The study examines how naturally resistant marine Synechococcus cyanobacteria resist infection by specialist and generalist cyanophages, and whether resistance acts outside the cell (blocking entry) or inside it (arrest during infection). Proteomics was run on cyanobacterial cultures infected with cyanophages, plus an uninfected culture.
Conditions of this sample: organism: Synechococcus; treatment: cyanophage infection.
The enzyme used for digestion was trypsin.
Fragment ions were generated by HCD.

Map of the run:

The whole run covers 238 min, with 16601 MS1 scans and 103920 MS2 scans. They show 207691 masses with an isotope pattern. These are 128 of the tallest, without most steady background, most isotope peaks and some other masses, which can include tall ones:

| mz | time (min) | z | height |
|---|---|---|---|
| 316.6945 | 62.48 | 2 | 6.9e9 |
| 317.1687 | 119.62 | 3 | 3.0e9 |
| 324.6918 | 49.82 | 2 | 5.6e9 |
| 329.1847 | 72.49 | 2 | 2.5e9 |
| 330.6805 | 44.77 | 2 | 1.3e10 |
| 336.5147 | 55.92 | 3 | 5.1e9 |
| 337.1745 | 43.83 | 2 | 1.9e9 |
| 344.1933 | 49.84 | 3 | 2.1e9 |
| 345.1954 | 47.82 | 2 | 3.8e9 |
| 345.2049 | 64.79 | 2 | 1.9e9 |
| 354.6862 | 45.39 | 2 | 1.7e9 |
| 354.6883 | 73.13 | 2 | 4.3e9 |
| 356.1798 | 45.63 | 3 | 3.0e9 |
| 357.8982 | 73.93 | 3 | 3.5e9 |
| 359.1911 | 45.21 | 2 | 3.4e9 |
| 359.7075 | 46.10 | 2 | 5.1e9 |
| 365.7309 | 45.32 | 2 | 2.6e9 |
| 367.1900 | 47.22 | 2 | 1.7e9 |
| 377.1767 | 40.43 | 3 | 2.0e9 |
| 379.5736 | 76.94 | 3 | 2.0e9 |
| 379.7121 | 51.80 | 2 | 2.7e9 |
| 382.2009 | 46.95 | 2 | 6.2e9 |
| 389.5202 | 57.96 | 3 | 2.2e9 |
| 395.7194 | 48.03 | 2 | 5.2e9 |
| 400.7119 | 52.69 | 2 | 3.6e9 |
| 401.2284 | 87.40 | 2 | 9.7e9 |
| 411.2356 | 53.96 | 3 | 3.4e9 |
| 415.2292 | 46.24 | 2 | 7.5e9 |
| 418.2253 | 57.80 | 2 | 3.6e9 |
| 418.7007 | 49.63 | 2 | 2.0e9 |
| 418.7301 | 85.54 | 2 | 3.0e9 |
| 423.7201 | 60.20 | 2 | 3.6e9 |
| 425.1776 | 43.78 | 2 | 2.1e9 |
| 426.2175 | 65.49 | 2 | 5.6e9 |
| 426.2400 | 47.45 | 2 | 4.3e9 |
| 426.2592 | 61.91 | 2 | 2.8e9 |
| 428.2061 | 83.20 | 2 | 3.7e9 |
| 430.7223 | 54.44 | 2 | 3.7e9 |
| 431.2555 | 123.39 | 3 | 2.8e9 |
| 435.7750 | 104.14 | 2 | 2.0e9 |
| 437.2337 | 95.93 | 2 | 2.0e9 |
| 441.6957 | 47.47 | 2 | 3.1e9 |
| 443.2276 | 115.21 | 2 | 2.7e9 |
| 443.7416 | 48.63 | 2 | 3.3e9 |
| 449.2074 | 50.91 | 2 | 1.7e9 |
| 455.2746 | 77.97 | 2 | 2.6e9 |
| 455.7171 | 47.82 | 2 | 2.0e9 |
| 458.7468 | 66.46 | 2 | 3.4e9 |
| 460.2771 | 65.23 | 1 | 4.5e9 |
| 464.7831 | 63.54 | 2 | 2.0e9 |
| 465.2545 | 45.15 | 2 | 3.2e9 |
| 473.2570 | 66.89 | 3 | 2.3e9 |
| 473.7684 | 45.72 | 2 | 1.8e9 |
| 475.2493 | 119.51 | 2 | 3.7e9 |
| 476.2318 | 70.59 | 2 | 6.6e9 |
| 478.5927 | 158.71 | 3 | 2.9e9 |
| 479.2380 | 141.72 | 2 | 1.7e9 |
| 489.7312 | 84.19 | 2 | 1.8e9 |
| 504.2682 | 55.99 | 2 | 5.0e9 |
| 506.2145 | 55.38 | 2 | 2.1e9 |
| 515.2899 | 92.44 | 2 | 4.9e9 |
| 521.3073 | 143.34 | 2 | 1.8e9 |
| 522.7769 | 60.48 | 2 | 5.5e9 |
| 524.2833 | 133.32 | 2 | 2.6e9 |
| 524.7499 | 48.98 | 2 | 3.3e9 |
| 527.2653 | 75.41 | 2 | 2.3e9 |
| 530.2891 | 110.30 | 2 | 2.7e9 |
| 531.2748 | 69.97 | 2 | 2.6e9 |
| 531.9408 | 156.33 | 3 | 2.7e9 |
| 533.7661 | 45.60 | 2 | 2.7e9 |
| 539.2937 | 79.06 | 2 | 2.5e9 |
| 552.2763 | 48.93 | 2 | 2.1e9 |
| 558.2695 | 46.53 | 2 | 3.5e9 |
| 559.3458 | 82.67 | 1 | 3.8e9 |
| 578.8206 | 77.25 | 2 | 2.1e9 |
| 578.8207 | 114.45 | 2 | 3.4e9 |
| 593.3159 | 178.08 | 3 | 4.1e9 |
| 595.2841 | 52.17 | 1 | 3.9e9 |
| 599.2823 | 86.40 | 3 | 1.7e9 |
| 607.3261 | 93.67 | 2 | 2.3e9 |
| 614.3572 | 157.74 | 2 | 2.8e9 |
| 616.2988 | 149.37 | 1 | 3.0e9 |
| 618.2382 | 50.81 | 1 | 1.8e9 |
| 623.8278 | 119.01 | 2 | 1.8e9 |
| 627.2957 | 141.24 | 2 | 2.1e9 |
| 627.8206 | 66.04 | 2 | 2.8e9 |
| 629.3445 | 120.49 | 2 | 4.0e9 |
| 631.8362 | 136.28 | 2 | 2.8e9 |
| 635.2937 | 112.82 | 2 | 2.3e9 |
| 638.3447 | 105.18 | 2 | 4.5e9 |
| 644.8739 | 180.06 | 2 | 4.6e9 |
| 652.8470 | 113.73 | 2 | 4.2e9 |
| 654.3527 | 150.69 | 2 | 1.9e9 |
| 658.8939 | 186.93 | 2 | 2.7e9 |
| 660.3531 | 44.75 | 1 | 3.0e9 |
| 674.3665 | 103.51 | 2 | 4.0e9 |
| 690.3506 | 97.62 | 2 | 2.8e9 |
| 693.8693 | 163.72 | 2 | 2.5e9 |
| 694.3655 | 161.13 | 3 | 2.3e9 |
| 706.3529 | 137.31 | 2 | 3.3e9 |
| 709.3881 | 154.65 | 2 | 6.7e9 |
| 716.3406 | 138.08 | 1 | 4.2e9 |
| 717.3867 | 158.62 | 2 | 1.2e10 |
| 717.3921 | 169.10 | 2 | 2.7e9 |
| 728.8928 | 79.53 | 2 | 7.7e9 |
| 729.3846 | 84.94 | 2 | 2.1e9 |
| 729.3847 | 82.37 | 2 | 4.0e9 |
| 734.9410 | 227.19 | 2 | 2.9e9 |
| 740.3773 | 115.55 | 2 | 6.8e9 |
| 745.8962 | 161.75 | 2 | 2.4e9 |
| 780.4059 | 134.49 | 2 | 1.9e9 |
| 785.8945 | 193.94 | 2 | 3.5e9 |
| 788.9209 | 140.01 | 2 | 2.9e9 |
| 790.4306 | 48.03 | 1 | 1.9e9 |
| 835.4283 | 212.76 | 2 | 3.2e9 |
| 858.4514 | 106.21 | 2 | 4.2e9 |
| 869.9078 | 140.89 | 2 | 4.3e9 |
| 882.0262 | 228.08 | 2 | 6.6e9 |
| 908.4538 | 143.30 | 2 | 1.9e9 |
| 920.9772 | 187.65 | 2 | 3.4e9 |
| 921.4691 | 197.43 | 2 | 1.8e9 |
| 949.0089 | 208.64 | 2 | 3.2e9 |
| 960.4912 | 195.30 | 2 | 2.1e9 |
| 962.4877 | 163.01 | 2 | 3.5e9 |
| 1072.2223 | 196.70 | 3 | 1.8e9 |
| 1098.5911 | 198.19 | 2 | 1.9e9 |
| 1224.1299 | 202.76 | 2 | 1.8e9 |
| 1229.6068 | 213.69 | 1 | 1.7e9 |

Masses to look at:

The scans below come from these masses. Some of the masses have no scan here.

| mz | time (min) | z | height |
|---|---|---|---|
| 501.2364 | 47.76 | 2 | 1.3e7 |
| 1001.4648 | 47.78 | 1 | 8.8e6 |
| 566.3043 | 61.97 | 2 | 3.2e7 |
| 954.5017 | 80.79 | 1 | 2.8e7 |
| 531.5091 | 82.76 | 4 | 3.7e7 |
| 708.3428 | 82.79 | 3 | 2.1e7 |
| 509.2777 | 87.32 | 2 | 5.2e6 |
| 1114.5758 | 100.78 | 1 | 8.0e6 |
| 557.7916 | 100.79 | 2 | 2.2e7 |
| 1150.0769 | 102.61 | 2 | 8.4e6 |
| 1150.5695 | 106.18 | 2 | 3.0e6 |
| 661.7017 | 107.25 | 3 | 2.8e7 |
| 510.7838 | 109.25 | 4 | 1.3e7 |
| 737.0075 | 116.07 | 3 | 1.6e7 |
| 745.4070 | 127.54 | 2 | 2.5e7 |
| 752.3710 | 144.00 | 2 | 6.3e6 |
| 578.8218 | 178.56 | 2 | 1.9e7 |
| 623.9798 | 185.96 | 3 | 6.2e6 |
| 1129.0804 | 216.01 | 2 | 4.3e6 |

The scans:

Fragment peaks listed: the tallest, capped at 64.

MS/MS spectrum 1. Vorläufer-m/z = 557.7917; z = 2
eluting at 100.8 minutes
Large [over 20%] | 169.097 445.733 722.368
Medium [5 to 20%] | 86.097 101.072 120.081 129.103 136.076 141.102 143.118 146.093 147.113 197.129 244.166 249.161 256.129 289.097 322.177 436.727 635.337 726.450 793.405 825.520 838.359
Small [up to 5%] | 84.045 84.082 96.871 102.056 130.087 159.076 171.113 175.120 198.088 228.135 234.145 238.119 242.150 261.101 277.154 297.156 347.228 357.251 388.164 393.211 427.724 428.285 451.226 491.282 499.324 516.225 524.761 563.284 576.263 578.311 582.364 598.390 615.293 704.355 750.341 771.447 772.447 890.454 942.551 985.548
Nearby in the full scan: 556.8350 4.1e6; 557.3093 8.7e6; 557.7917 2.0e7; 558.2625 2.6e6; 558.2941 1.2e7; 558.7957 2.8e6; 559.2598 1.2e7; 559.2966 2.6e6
ID: [-17.0265]-QIPASGSGSLSK
Probability correct: 0.99
Peak assignments:
  445.733 y10^2
  722.368 y8
  169.097 internal PA
  436.727 y10-H2O^2
  793.405 y9
  635.337 y7
  86.097 imm(L/I)
  141.102 internal PA-CO
  101.072 imm(Q)
  322.177 b3
  197.129 a2
  256.129 internal PAS
  129.103 y1-H2O
  147.113 y1
  84.082 imm(K-NH3)
  234.145 y2
  890.454 y10
  84.045 a1
  578.311 y6
  750.341 b9-H2O
  130.087 y1-NH3
  238.119 internal PAS-H2O
  393.211 b4
  704.355 y8-H2O
  159.076 internal AS
  347.228 y3
  491.282 y5

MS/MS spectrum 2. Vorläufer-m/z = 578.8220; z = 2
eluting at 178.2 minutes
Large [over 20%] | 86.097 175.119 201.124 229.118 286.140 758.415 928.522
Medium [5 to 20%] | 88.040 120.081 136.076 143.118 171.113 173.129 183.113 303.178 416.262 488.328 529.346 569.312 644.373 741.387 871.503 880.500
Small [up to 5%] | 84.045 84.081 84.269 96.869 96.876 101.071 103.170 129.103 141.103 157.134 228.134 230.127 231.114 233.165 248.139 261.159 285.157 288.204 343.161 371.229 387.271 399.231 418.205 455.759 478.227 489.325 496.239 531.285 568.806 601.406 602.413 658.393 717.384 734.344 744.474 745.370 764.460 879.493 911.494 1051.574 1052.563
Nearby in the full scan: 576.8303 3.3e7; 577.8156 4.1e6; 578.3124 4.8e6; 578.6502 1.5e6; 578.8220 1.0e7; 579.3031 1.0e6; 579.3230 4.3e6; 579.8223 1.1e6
ID: DLGLNDLLQR
Probability correct: 0.99
Peak assignments:
  201.124 a2
  928.522 y8
  758.415 y6
  86.097 imm(L/I)
  286.140 b3
  229.118 b2
  175.119 y1
  529.346 y4
  644.373 y5
  416.262 y3
  143.118 internal LG-CO
  303.178 y2
  871.503 y7
  171.113 internal LG
  88.040 a1
  101.071 imm(Q)
  911.494 y8-NH3
  343.161 internal LND
  496.239 b5-NH3
  84.045 imm(Q-NH3)
  285.157 internal GLN
  455.759 y8-H2O^2
  228.134 internal LN

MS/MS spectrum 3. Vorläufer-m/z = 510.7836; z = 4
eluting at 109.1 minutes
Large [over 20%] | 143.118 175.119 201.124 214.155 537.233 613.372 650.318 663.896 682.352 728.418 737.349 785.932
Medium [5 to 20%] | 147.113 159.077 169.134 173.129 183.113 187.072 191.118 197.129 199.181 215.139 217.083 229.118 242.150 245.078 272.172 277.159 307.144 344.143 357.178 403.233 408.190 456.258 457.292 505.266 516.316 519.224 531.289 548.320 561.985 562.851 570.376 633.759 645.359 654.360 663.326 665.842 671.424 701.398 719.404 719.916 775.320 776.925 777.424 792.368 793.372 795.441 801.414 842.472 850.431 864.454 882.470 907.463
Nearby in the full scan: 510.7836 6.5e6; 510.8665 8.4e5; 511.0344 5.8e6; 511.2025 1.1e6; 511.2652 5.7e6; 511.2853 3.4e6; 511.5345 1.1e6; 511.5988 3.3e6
ID: [+57.0215]-LADLDETTTRPVTLGKPR
Probability correct: 0.55
Alternatives: something else, 0.45
Peak assignments:
  143.118 a1
  785.932 y14^2
  663.896 y12^2
  201.124 internal VT
  728.418 y13^2
  613.372 y11^2
  214.155 a2
  175.119 y1
  229.118 internal DL
  456.258 internal TTRP
  457.292 y4
  842.472 y15^2
  173.129 internal VT-CO
  562.851 y10^2
  242.150 b2
  777.424 y14-NH3^2
  344.143 internal DLD
  776.925 y14-H2O^2
  169.134 internal PV-CO
  357.178 b3
  245.078 internal DE
  217.083 internal DE-CO
  215.139 internal TL
  561.985 y15^3
  159.077 internal AD-CO
  272.172 y2
  187.072 internal AD
  671.424 y6
  197.129 internal PV
  570.376 y5
  183.113 internal VT-H2O

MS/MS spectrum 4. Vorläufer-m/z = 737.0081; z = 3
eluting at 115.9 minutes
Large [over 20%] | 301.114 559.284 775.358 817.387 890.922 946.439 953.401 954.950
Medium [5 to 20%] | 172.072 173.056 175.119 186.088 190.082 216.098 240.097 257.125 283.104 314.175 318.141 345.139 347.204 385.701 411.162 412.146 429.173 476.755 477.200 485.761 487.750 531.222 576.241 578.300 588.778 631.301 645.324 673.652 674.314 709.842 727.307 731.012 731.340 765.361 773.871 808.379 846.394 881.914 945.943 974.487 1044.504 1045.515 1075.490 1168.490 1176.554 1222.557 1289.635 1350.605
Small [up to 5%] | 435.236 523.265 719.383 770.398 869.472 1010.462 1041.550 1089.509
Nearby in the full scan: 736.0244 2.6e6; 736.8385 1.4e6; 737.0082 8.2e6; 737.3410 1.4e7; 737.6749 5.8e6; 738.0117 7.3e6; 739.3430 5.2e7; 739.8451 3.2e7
ID: DGQQFSQELSDKATDPDTAR
Probability correct: 0.99
Peak assignments:
  559.284 y5
  890.922 y16^2
  817.387 y15^2
  954.950 y17^2
  946.439 y17-NH3^2
  301.114 b3
  775.358 y7
  846.394 y8
  347.204 y3
  283.104 b3-H2O
  173.056 b2
  709.842 y13^2
  429.173 b4
  674.314 y6
  645.324 y12^2
  588.778 y11^2
  1176.554 y11
  576.241 b5
  773.871 y14^2
  945.943 y17-H2O^2
  175.119 y1
  765.361 y14-NH3^2
  974.487 y9
  186.088 internal GQ
  216.098 internal SQ
  412.146 b4-NH3
  881.914 y16-H2O^2
  808.379 y15-H2O^2
  1289.635 y12
  487.750 y9^2
  411.162 b4-H2O
  345.139 internal SQE
  257.125 internal QQ
  1089.509 y10
  1010.462 y18-NH3^2

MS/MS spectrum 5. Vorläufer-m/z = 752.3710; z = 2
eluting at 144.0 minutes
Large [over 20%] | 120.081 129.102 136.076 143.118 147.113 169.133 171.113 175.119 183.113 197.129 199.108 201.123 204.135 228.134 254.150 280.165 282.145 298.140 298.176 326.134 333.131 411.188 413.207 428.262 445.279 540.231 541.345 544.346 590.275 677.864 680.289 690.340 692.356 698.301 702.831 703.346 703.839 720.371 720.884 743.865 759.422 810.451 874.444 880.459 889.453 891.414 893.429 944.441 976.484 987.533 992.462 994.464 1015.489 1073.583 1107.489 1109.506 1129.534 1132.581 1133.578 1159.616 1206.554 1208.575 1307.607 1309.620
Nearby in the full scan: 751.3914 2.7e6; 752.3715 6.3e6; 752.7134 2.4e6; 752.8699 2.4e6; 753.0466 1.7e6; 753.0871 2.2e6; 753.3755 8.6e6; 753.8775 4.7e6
ID: GGLFNAPDFYM[+15.9949]KK
Probability correct: 0.90
Peak assignments:
  120.081 imm(F)
  228.134 b3
  136.076 imm(Y)
  880.459 y7-CH4SO
  129.102 y1-H2O
  1015.489 y8
  1129.534 y9
  147.113 y1
  720.371 prec-CH4SO^2

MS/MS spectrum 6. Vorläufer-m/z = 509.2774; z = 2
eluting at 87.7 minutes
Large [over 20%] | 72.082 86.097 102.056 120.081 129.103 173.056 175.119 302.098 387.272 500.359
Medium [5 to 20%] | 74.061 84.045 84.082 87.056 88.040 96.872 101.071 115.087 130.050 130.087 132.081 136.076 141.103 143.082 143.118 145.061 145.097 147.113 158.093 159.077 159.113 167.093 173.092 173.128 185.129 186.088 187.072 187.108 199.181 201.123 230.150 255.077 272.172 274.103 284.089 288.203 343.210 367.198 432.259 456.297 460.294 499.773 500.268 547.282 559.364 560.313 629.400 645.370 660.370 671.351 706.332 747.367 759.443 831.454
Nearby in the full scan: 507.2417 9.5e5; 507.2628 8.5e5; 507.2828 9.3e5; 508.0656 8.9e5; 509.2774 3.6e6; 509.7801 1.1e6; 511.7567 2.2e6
ID: SVM[+15.9949]EVLAPR
Probability correct: 0.90
Peak assignments:
  86.097 imm(L/I)
  72.082 imm(V)
  175.119 y1
  102.056 imm(E)
  84.045 imm(E-H2O)
  159.113 a2
  500.268 prec-H2O^2
  158.093 y1-NH3
  272.172 y2
  831.454 y7
  187.108 b2
  456.297 y4
  343.210 y3

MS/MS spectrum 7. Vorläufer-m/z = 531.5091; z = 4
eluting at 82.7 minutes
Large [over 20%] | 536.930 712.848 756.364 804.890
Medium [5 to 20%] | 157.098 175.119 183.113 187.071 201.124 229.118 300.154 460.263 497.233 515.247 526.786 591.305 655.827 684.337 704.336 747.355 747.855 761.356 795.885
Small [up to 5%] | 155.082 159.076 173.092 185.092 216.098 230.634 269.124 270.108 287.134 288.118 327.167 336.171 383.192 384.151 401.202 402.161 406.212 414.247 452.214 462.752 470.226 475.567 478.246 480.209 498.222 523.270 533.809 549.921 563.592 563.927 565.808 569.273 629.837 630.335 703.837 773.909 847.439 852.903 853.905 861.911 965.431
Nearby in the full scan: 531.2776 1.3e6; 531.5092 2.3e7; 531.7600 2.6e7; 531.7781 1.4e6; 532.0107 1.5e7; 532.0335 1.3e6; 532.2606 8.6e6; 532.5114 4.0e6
ID: LDATNPSGGEEQIHVDRER
Probability correct: 0.99
Peak assignments:
  712.848 y12^2
  804.890 y14^2
  536.930 y14^3
  229.118 b2
  515.247 b5
  684.337 y11^2
  795.885 y14-H2O^2
  591.305 y9^2
  201.124 a2
  460.263 y3
  175.119 y1
  704.336 y12-NH3^2
  526.786 y8^2
  747.855 y13-NH3^2
  497.233 b5-H2O
  747.355 y13-H2O^2
  655.827 y10^2
  187.071 internal DA
  157.098 internal PS-CO
  300.154 b3
  861.911 y15^2
  406.212 y6^2
  270.108 internal DAT-H2O
  216.098 internal TN
  703.837 y12-H2O^2
  383.192 b4-H2O
  159.076 internal DA-CO
  498.222 b5-NH3
  185.092 internal PS
  402.161 internal DATN
  287.134 y2-NH3
  401.202 b4
  462.752 y7^2
  288.118 internal DAT
  155.082 internal AT-H2O
  475.567 y12^3
  173.092 internal AT
  852.903 y15-H2O^2
  230.634 y3^2

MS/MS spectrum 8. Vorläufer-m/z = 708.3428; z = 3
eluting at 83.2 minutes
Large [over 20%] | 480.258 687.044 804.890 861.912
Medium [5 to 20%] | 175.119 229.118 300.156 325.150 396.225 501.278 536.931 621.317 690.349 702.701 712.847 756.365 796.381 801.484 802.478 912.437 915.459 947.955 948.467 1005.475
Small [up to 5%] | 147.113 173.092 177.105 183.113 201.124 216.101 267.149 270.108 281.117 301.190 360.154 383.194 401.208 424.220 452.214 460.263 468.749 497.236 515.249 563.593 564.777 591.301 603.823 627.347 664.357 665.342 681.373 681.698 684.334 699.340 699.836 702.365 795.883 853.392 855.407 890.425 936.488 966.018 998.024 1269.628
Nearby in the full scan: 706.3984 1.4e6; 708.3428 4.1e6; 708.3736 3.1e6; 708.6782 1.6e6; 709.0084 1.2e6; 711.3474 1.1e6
Same neutral mass as scan 7, at another charge and at about the same time. Shared peaks include that scan's b5, y1, y3, y9^2, y11^2, y12^2, y14^2 and y15^2.
ID: LDATNPSGGEEQIHVDRER
Probability correct: 0.99
Peak assignments:
  804.890 y14^2
  861.912 y15^2
  912.437 y16^2
  229.118 b2
  947.955 y17^2
  300.156 b3
  796.381 y14-NH3^2
  712.847 y12^2
  175.119 y1
  1005.475 y18^2
  460.263 y3
  497.236 b5-H2O
  795.883 y14-H2O^2
  383.194 b4-H2O
  201.124 a2
  401.208 b4
  684.334 y11^2
  853.392 y15-NH3^2
  699.340 b7
  515.249 b5
  173.092 internal AT
  591.301 y9^2

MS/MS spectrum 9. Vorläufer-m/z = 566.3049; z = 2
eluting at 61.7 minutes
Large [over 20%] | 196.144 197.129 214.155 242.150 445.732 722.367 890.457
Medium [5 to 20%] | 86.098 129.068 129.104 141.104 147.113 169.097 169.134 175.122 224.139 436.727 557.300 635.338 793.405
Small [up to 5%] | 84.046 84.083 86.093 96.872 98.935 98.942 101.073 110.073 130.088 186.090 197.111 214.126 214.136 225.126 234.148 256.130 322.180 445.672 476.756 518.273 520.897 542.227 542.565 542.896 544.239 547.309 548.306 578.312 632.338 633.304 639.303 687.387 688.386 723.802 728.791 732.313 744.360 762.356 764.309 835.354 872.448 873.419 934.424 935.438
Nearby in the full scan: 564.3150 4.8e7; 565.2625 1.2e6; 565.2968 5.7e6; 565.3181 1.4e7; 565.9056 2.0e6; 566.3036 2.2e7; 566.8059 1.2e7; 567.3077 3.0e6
Relative to scan 1, this peptide measures about 17.03 Da heavier. Recurring here: that scan's y1, y2, y6, y7, y8, y9, y10 and y10^2.
ID: QIPASGSGSLSK
Probability correct: 0.99
Peak assignments:
  890.457 y10
  214.155 a2
  445.732 y10^2
  242.150 b2
  722.367 y8
  224.139 b2-H2O
  169.097 internal PA
  557.300 prec-H2O^2
  436.727 y10-H2O^2
  86.098 imm(L/I)
  793.405 y9
  635.338 y7
  147.113 y1
  872.448 y10-H2O
  225.126 b2-NH3
  256.130 internal PAS
  234.148 y2
  322.180 b3-NH3
  130.088 y1-NH3
  578.312 y6

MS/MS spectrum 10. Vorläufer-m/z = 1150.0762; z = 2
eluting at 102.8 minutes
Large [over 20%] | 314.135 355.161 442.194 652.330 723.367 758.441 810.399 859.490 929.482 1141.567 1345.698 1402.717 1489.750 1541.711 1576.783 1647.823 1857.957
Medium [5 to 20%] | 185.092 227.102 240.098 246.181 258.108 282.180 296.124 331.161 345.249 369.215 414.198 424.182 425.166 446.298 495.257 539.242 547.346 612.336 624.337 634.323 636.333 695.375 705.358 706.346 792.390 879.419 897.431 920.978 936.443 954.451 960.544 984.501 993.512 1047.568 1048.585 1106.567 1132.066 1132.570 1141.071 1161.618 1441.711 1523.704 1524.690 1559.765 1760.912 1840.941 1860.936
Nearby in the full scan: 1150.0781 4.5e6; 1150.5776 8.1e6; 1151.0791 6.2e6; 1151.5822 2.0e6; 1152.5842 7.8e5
ID: SPEQPLASSGPSNSTTPNTTVVK
Probability correct: 0.99
Peak assignments:
  758.441 y7
  929.482 y19^2
  442.194 b4
  1576.783 y16
  1857.957 y19
  723.367 b7
  1489.750 y15
  1402.717 y14
  1345.698 y13
  1647.823 y17
  1141.567 prec-NH3^2
  652.330 b6
  355.161 internal PEQ
  314.135 b3
  1541.711 b16
  810.399 b8
  859.490 y8
  1047.568 y10
  1141.071 prec-H2O^2
  246.181 y2
  897.431 b9
  993.512 y20^2
  185.092 b2
  705.358 b7-H2O
  954.451 b10
  345.249 y3
  1524.690 b16-NH3
  446.298 y4
  296.124 b3-H2O
  1523.704 b16-H2O
  960.544 y9
  258.108 internal EQ
  424.182 b4-H2O
  414.198 a4
  624.337 a6
  706.346 b7-NH3
  984.501 y20-H2O^2
  369.215 internal PLAS
  792.390 b8-H2O
  612.336 internal PNTTVV
  1161.618 y11
  1760.912 y18
  425.166 b4-NH3
  879.419 b9-H2O
  936.443 b10-H2O
  227.102 internal PE
  695.375 a7
  539.242 b5
  636.333 internal PEQPLA
  240.098 internal EQ-H2O
  1106.567 y22^2
  1840.941 y19-NH3
  282.180 internal PLA
  547.346 y5
  634.323 b6-H2O
  1559.765 y16-NH3

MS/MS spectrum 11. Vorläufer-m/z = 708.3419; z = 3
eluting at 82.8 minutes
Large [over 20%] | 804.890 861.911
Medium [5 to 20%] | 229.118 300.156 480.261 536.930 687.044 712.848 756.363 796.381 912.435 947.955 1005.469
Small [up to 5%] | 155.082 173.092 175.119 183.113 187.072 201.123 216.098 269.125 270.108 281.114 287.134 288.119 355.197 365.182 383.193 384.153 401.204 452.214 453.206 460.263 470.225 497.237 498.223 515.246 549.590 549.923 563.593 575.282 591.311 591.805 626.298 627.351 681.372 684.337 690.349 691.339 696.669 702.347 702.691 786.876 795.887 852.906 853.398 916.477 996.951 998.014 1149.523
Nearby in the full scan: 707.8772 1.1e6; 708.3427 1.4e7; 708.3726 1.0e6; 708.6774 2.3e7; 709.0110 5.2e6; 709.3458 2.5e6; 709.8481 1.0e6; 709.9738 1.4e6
Same precursor as scan 8 and at about the same time. Recurring here: scan 8's y9^2, y11^2, y12^2, y14^2, y15^2, y16^2, y17^2 and y18^2.
ID: LDATNPSGGEEQIHVDRER
Probability correct: 0.99
Peak assignments:
  804.890 y14^2
  861.911 y15^2
  229.118 b2
  912.435 y16^2
  947.955 y17^2
  796.381 y14-NH3^2
  712.848 y12^2
  1005.469 y18^2
  300.156 b3
  795.887 y14-H2O^2
  383.193 b4-H2O
  201.123 a2
  460.263 y3
  497.237 b5-H2O
  515.246 b5
  175.119 y1
  853.398 y15-NH3^2
  401.204 b4
  684.337 y11^2
  498.223 b5-NH3
  216.098 internal TN
  270.108 internal DAT-H2O
  852.906 y15-H2O^2
  287.134 y2-NH3
  591.311 y9^2
  173.092 internal AT
  288.119 internal DAT
  187.072 internal DA
  155.082 internal AT-H2O
  996.951 y18-NH3^2

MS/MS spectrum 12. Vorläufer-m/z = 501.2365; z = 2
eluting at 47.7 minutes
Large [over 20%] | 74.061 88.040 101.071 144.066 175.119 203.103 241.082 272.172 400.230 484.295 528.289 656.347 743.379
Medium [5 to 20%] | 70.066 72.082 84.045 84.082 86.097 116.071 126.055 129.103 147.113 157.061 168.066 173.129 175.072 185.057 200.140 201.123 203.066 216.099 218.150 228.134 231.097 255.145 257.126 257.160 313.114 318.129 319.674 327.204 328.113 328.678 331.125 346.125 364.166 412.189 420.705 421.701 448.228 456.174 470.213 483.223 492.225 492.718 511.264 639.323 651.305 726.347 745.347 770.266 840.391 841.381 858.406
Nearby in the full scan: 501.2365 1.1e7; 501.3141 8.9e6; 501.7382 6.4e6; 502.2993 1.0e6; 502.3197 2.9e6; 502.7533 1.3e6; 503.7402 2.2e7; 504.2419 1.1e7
ID: [+42.0106]-TDSQQQPR
Probability correct: 0.99
Peak assignments:
  272.172 y2
  528.289 y4
  175.119 y1
  241.082 b2-H2O
  400.230 y3
  74.061 imm(T)
  656.347 y5
  743.379 y6
  88.040 imm(D)
  101.071 imm(Q)
  144.066 b1
  70.066 imm(P)
  858.406 y7
  175.072 internal DS-CO
  116.071 a1
  231.097 a2
  346.125 b3
  203.066 internal DS
  313.114 internal DSQ-H2O
  639.323 y5-NH3
  328.113 b3-H2O
  216.099 internal SQ
  84.045 imm(Q-NH3)
  318.129 a3
  185.057 internal DS-H2O
  492.718 prec-NH3^2
  511.264 y4-NH3
  328.678 y5^2
  257.126 internal QQ
  420.705 y7-H2O^2
  456.174 b4-H2O
  726.347 y6-NH3
  255.145 y2-NH3
  331.125 internal DSQ
  841.381 y7-NH3
  840.391 y7-H2O

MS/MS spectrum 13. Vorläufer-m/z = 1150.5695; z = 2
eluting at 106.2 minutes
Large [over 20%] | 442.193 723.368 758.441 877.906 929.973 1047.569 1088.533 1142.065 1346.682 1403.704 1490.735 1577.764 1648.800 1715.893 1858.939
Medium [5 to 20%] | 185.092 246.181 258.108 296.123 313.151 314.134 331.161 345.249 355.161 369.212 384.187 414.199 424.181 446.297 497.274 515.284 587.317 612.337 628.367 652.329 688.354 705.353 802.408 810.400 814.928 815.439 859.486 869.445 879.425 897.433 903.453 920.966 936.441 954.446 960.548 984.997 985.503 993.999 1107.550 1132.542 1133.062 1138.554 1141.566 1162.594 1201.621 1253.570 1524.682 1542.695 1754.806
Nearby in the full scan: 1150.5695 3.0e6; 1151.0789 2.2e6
Relative to scan 10, this peptide measures about 0.99 Da heavier. Recurring here: that scan's b9, b10, y2, y3, y4, y7, y8 and y10. Shifted by that mass: scan 10's b16 to 1542.695, y11 to 1162.594, y13 to 1346.682, y14 to 1403.704, y15 to 1490.735.
ID: SPEQPLASSGPSN[+0.9840]STTPNTTVVK
Probability correct: 0.99
Peak assignments:
  929.973 y19^2
  442.193 b4
  1577.764 y16
  1858.939 y19
  758.441 y7
  723.368 b7
  1047.569 y10
  1403.704 y14
  1490.735 y15
  1346.682 y13
  1648.800 y17
  1142.065 prec-NH3^2
  355.161 internal PEQ
  652.329 b6
  1162.594 y11
  810.400 b8
  1141.566 prec-H2O^2
  246.181 y2
  1253.570 b13
  1542.695 b16
  314.134 b3
  954.446 b10
  705.353 b7-H2O
  897.433 b9
  879.425 b9-H2O
  985.503 y20-H2O^2 isotope
  993.999 y20^2
  1524.682 b16-H2O
  185.092 b2
  446.297 y4
  296.123 b3-H2O
  859.486 y8
  920.966 y19-H2O^2
  414.199 a4
  984.997 y20-H2O^2
  345.249 y3
  258.108 internal EQ
  936.441 b10-H2O
  313.151 internal TPN
  612.337 internal PNTTVV
  369.212 internal PLAS
  424.181 b4-H2O

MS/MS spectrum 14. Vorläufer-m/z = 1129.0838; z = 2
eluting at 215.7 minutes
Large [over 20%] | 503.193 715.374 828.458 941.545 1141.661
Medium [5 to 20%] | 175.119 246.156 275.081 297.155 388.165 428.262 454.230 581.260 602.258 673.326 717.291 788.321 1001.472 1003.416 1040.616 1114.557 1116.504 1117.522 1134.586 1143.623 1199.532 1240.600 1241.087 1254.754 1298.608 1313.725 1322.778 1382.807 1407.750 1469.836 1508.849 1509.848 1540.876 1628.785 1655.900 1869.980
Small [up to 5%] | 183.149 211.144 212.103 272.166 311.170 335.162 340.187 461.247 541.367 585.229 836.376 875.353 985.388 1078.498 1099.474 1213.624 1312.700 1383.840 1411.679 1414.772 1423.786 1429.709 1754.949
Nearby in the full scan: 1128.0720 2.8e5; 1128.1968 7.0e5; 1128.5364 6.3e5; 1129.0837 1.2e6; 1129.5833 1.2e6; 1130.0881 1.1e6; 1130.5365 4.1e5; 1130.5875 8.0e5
ID: [+57.0215]-GC[+57.0215]LDVDASQLTVLLPQSLDR
Probability correct: 0.80
Alternatives: something else, 0.20
Peak assignments:
  715.374 y6
  828.458 y7
  941.545 y8
  1141.661 y10
  503.193 b4
  1655.900 y15
  1116.504 b10
  175.119 y1
  1469.836 y13
  275.081 b2
  1254.754 y11
  1040.616 y9
  1298.608 b12-H2O
  1199.532 b11-H2O
  1382.807 y12
  717.291 b6
  1540.876 y14
  788.321 b7
  602.258 b5
  1003.416 b9
  1869.980 y17
  388.165 b3
  875.353 b8
  1754.949 y16
  183.149 internal LP-CO
  1429.709 b13
  1099.474 b10-NH3
  211.144 internal LP
  1411.679 b13-H2O

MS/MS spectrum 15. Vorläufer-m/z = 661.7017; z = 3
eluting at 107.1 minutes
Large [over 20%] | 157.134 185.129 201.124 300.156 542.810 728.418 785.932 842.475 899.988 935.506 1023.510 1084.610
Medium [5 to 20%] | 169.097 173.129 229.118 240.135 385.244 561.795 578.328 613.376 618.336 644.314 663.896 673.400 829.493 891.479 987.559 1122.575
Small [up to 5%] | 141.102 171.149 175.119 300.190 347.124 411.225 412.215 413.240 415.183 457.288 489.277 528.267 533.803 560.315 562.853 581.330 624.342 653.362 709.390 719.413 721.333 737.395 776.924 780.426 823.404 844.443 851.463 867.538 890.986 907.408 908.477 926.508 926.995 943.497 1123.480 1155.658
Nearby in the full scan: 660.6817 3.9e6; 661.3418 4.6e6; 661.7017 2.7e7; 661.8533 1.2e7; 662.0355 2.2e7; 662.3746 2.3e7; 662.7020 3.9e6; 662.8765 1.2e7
ID: LADLDETTTRPVTLGKPR
Probability correct: 0.99
Peak assignments:
  899.988 y16^2
  785.932 y14^2
  935.506 y17^2
  728.418 y13^2
  300.156 b3
  842.475 y15^2
  157.134 a2
  201.124 internal VT
  185.129 b2
  663.896 y12^2
  173.129 internal VT-CO
  613.376 y11^2
  891.479 y16-NH3^2
  385.244 a4
  229.118 internal DL
  867.538 y8
  926.508 y17-H2O^2
  562.853 y10^2
  175.119 y1
  926.995 y17-NH3^2
  890.986 y16-H2O^2
  776.924 y14-H2O^2
  719.413 y13-H2O^2
  457.288 y4
  528.267 b5
  415.183 internal ADLD
  413.240 b4

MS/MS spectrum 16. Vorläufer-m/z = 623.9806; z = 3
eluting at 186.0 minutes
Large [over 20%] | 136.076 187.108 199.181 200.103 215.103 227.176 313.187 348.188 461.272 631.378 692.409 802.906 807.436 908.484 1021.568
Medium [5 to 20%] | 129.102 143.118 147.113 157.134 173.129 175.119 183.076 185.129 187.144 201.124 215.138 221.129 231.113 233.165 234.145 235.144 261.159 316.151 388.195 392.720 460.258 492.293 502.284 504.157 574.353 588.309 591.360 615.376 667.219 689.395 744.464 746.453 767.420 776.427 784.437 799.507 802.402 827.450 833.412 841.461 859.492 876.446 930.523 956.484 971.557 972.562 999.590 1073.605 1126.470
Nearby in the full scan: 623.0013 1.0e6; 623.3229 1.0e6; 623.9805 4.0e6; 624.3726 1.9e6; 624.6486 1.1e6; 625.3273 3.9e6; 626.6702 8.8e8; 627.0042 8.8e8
ID: AQLFYDSDADLGLLNSK
Probability correct: 0.99
Peak assignments:
  631.378 y6
  200.103 b2
  136.076 imm(Y)
  461.272 y4
  313.187 b3
  348.188 y3
  744.464 y7
  574.353 y5
  859.492 y8
  129.102 y1-H2O
  147.113 y1
  460.258 b4
  1126.470 b10
  183.076 b2-NH3
  234.145 y2
  930.523 y9

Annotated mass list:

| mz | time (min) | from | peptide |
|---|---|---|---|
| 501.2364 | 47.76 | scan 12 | [+42.0106]-TDSQQQPR |
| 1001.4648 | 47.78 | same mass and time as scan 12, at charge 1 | [+42.0106]-TDSQQQPR |
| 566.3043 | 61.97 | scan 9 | QIPASGSGSLSK |
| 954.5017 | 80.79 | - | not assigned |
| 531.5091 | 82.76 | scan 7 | LDATNPSGGEEQIHVDRER |
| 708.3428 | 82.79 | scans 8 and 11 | LDATNPSGGEEQIHVDRER |
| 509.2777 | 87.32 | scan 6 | SVM[+15.9949]EVLAPR |
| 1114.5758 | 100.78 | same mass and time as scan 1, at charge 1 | [-17.0265]-QIPASGSGSLSK |
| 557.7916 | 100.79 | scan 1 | [-17.0265]-QIPASGSGSLSK |
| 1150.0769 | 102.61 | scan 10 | SPEQPLASSGPSNSTTPNTTVVK |
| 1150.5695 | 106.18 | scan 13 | SPEQPLASSGPSN[+0.9840]STTPNTTVVK |
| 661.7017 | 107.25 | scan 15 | LADLDETTTRPVTLGKPR |
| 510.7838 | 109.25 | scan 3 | [+57.0215]-LADLDETTTRPVTLGKPR (uncertain) |
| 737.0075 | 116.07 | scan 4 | DGQQFSQELSDKATDPDTAR |
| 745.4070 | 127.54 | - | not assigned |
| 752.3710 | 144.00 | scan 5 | GGLFNAPDFYM[+15.9949]KK |
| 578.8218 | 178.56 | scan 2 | DLGLNDLLQR |
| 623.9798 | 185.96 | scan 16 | AQLFYDSDADLGLLNSK |
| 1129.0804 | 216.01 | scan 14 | [+57.0215]-GC[+57.0215]LDVDASQLTVLLPQSLDR (uncertain) |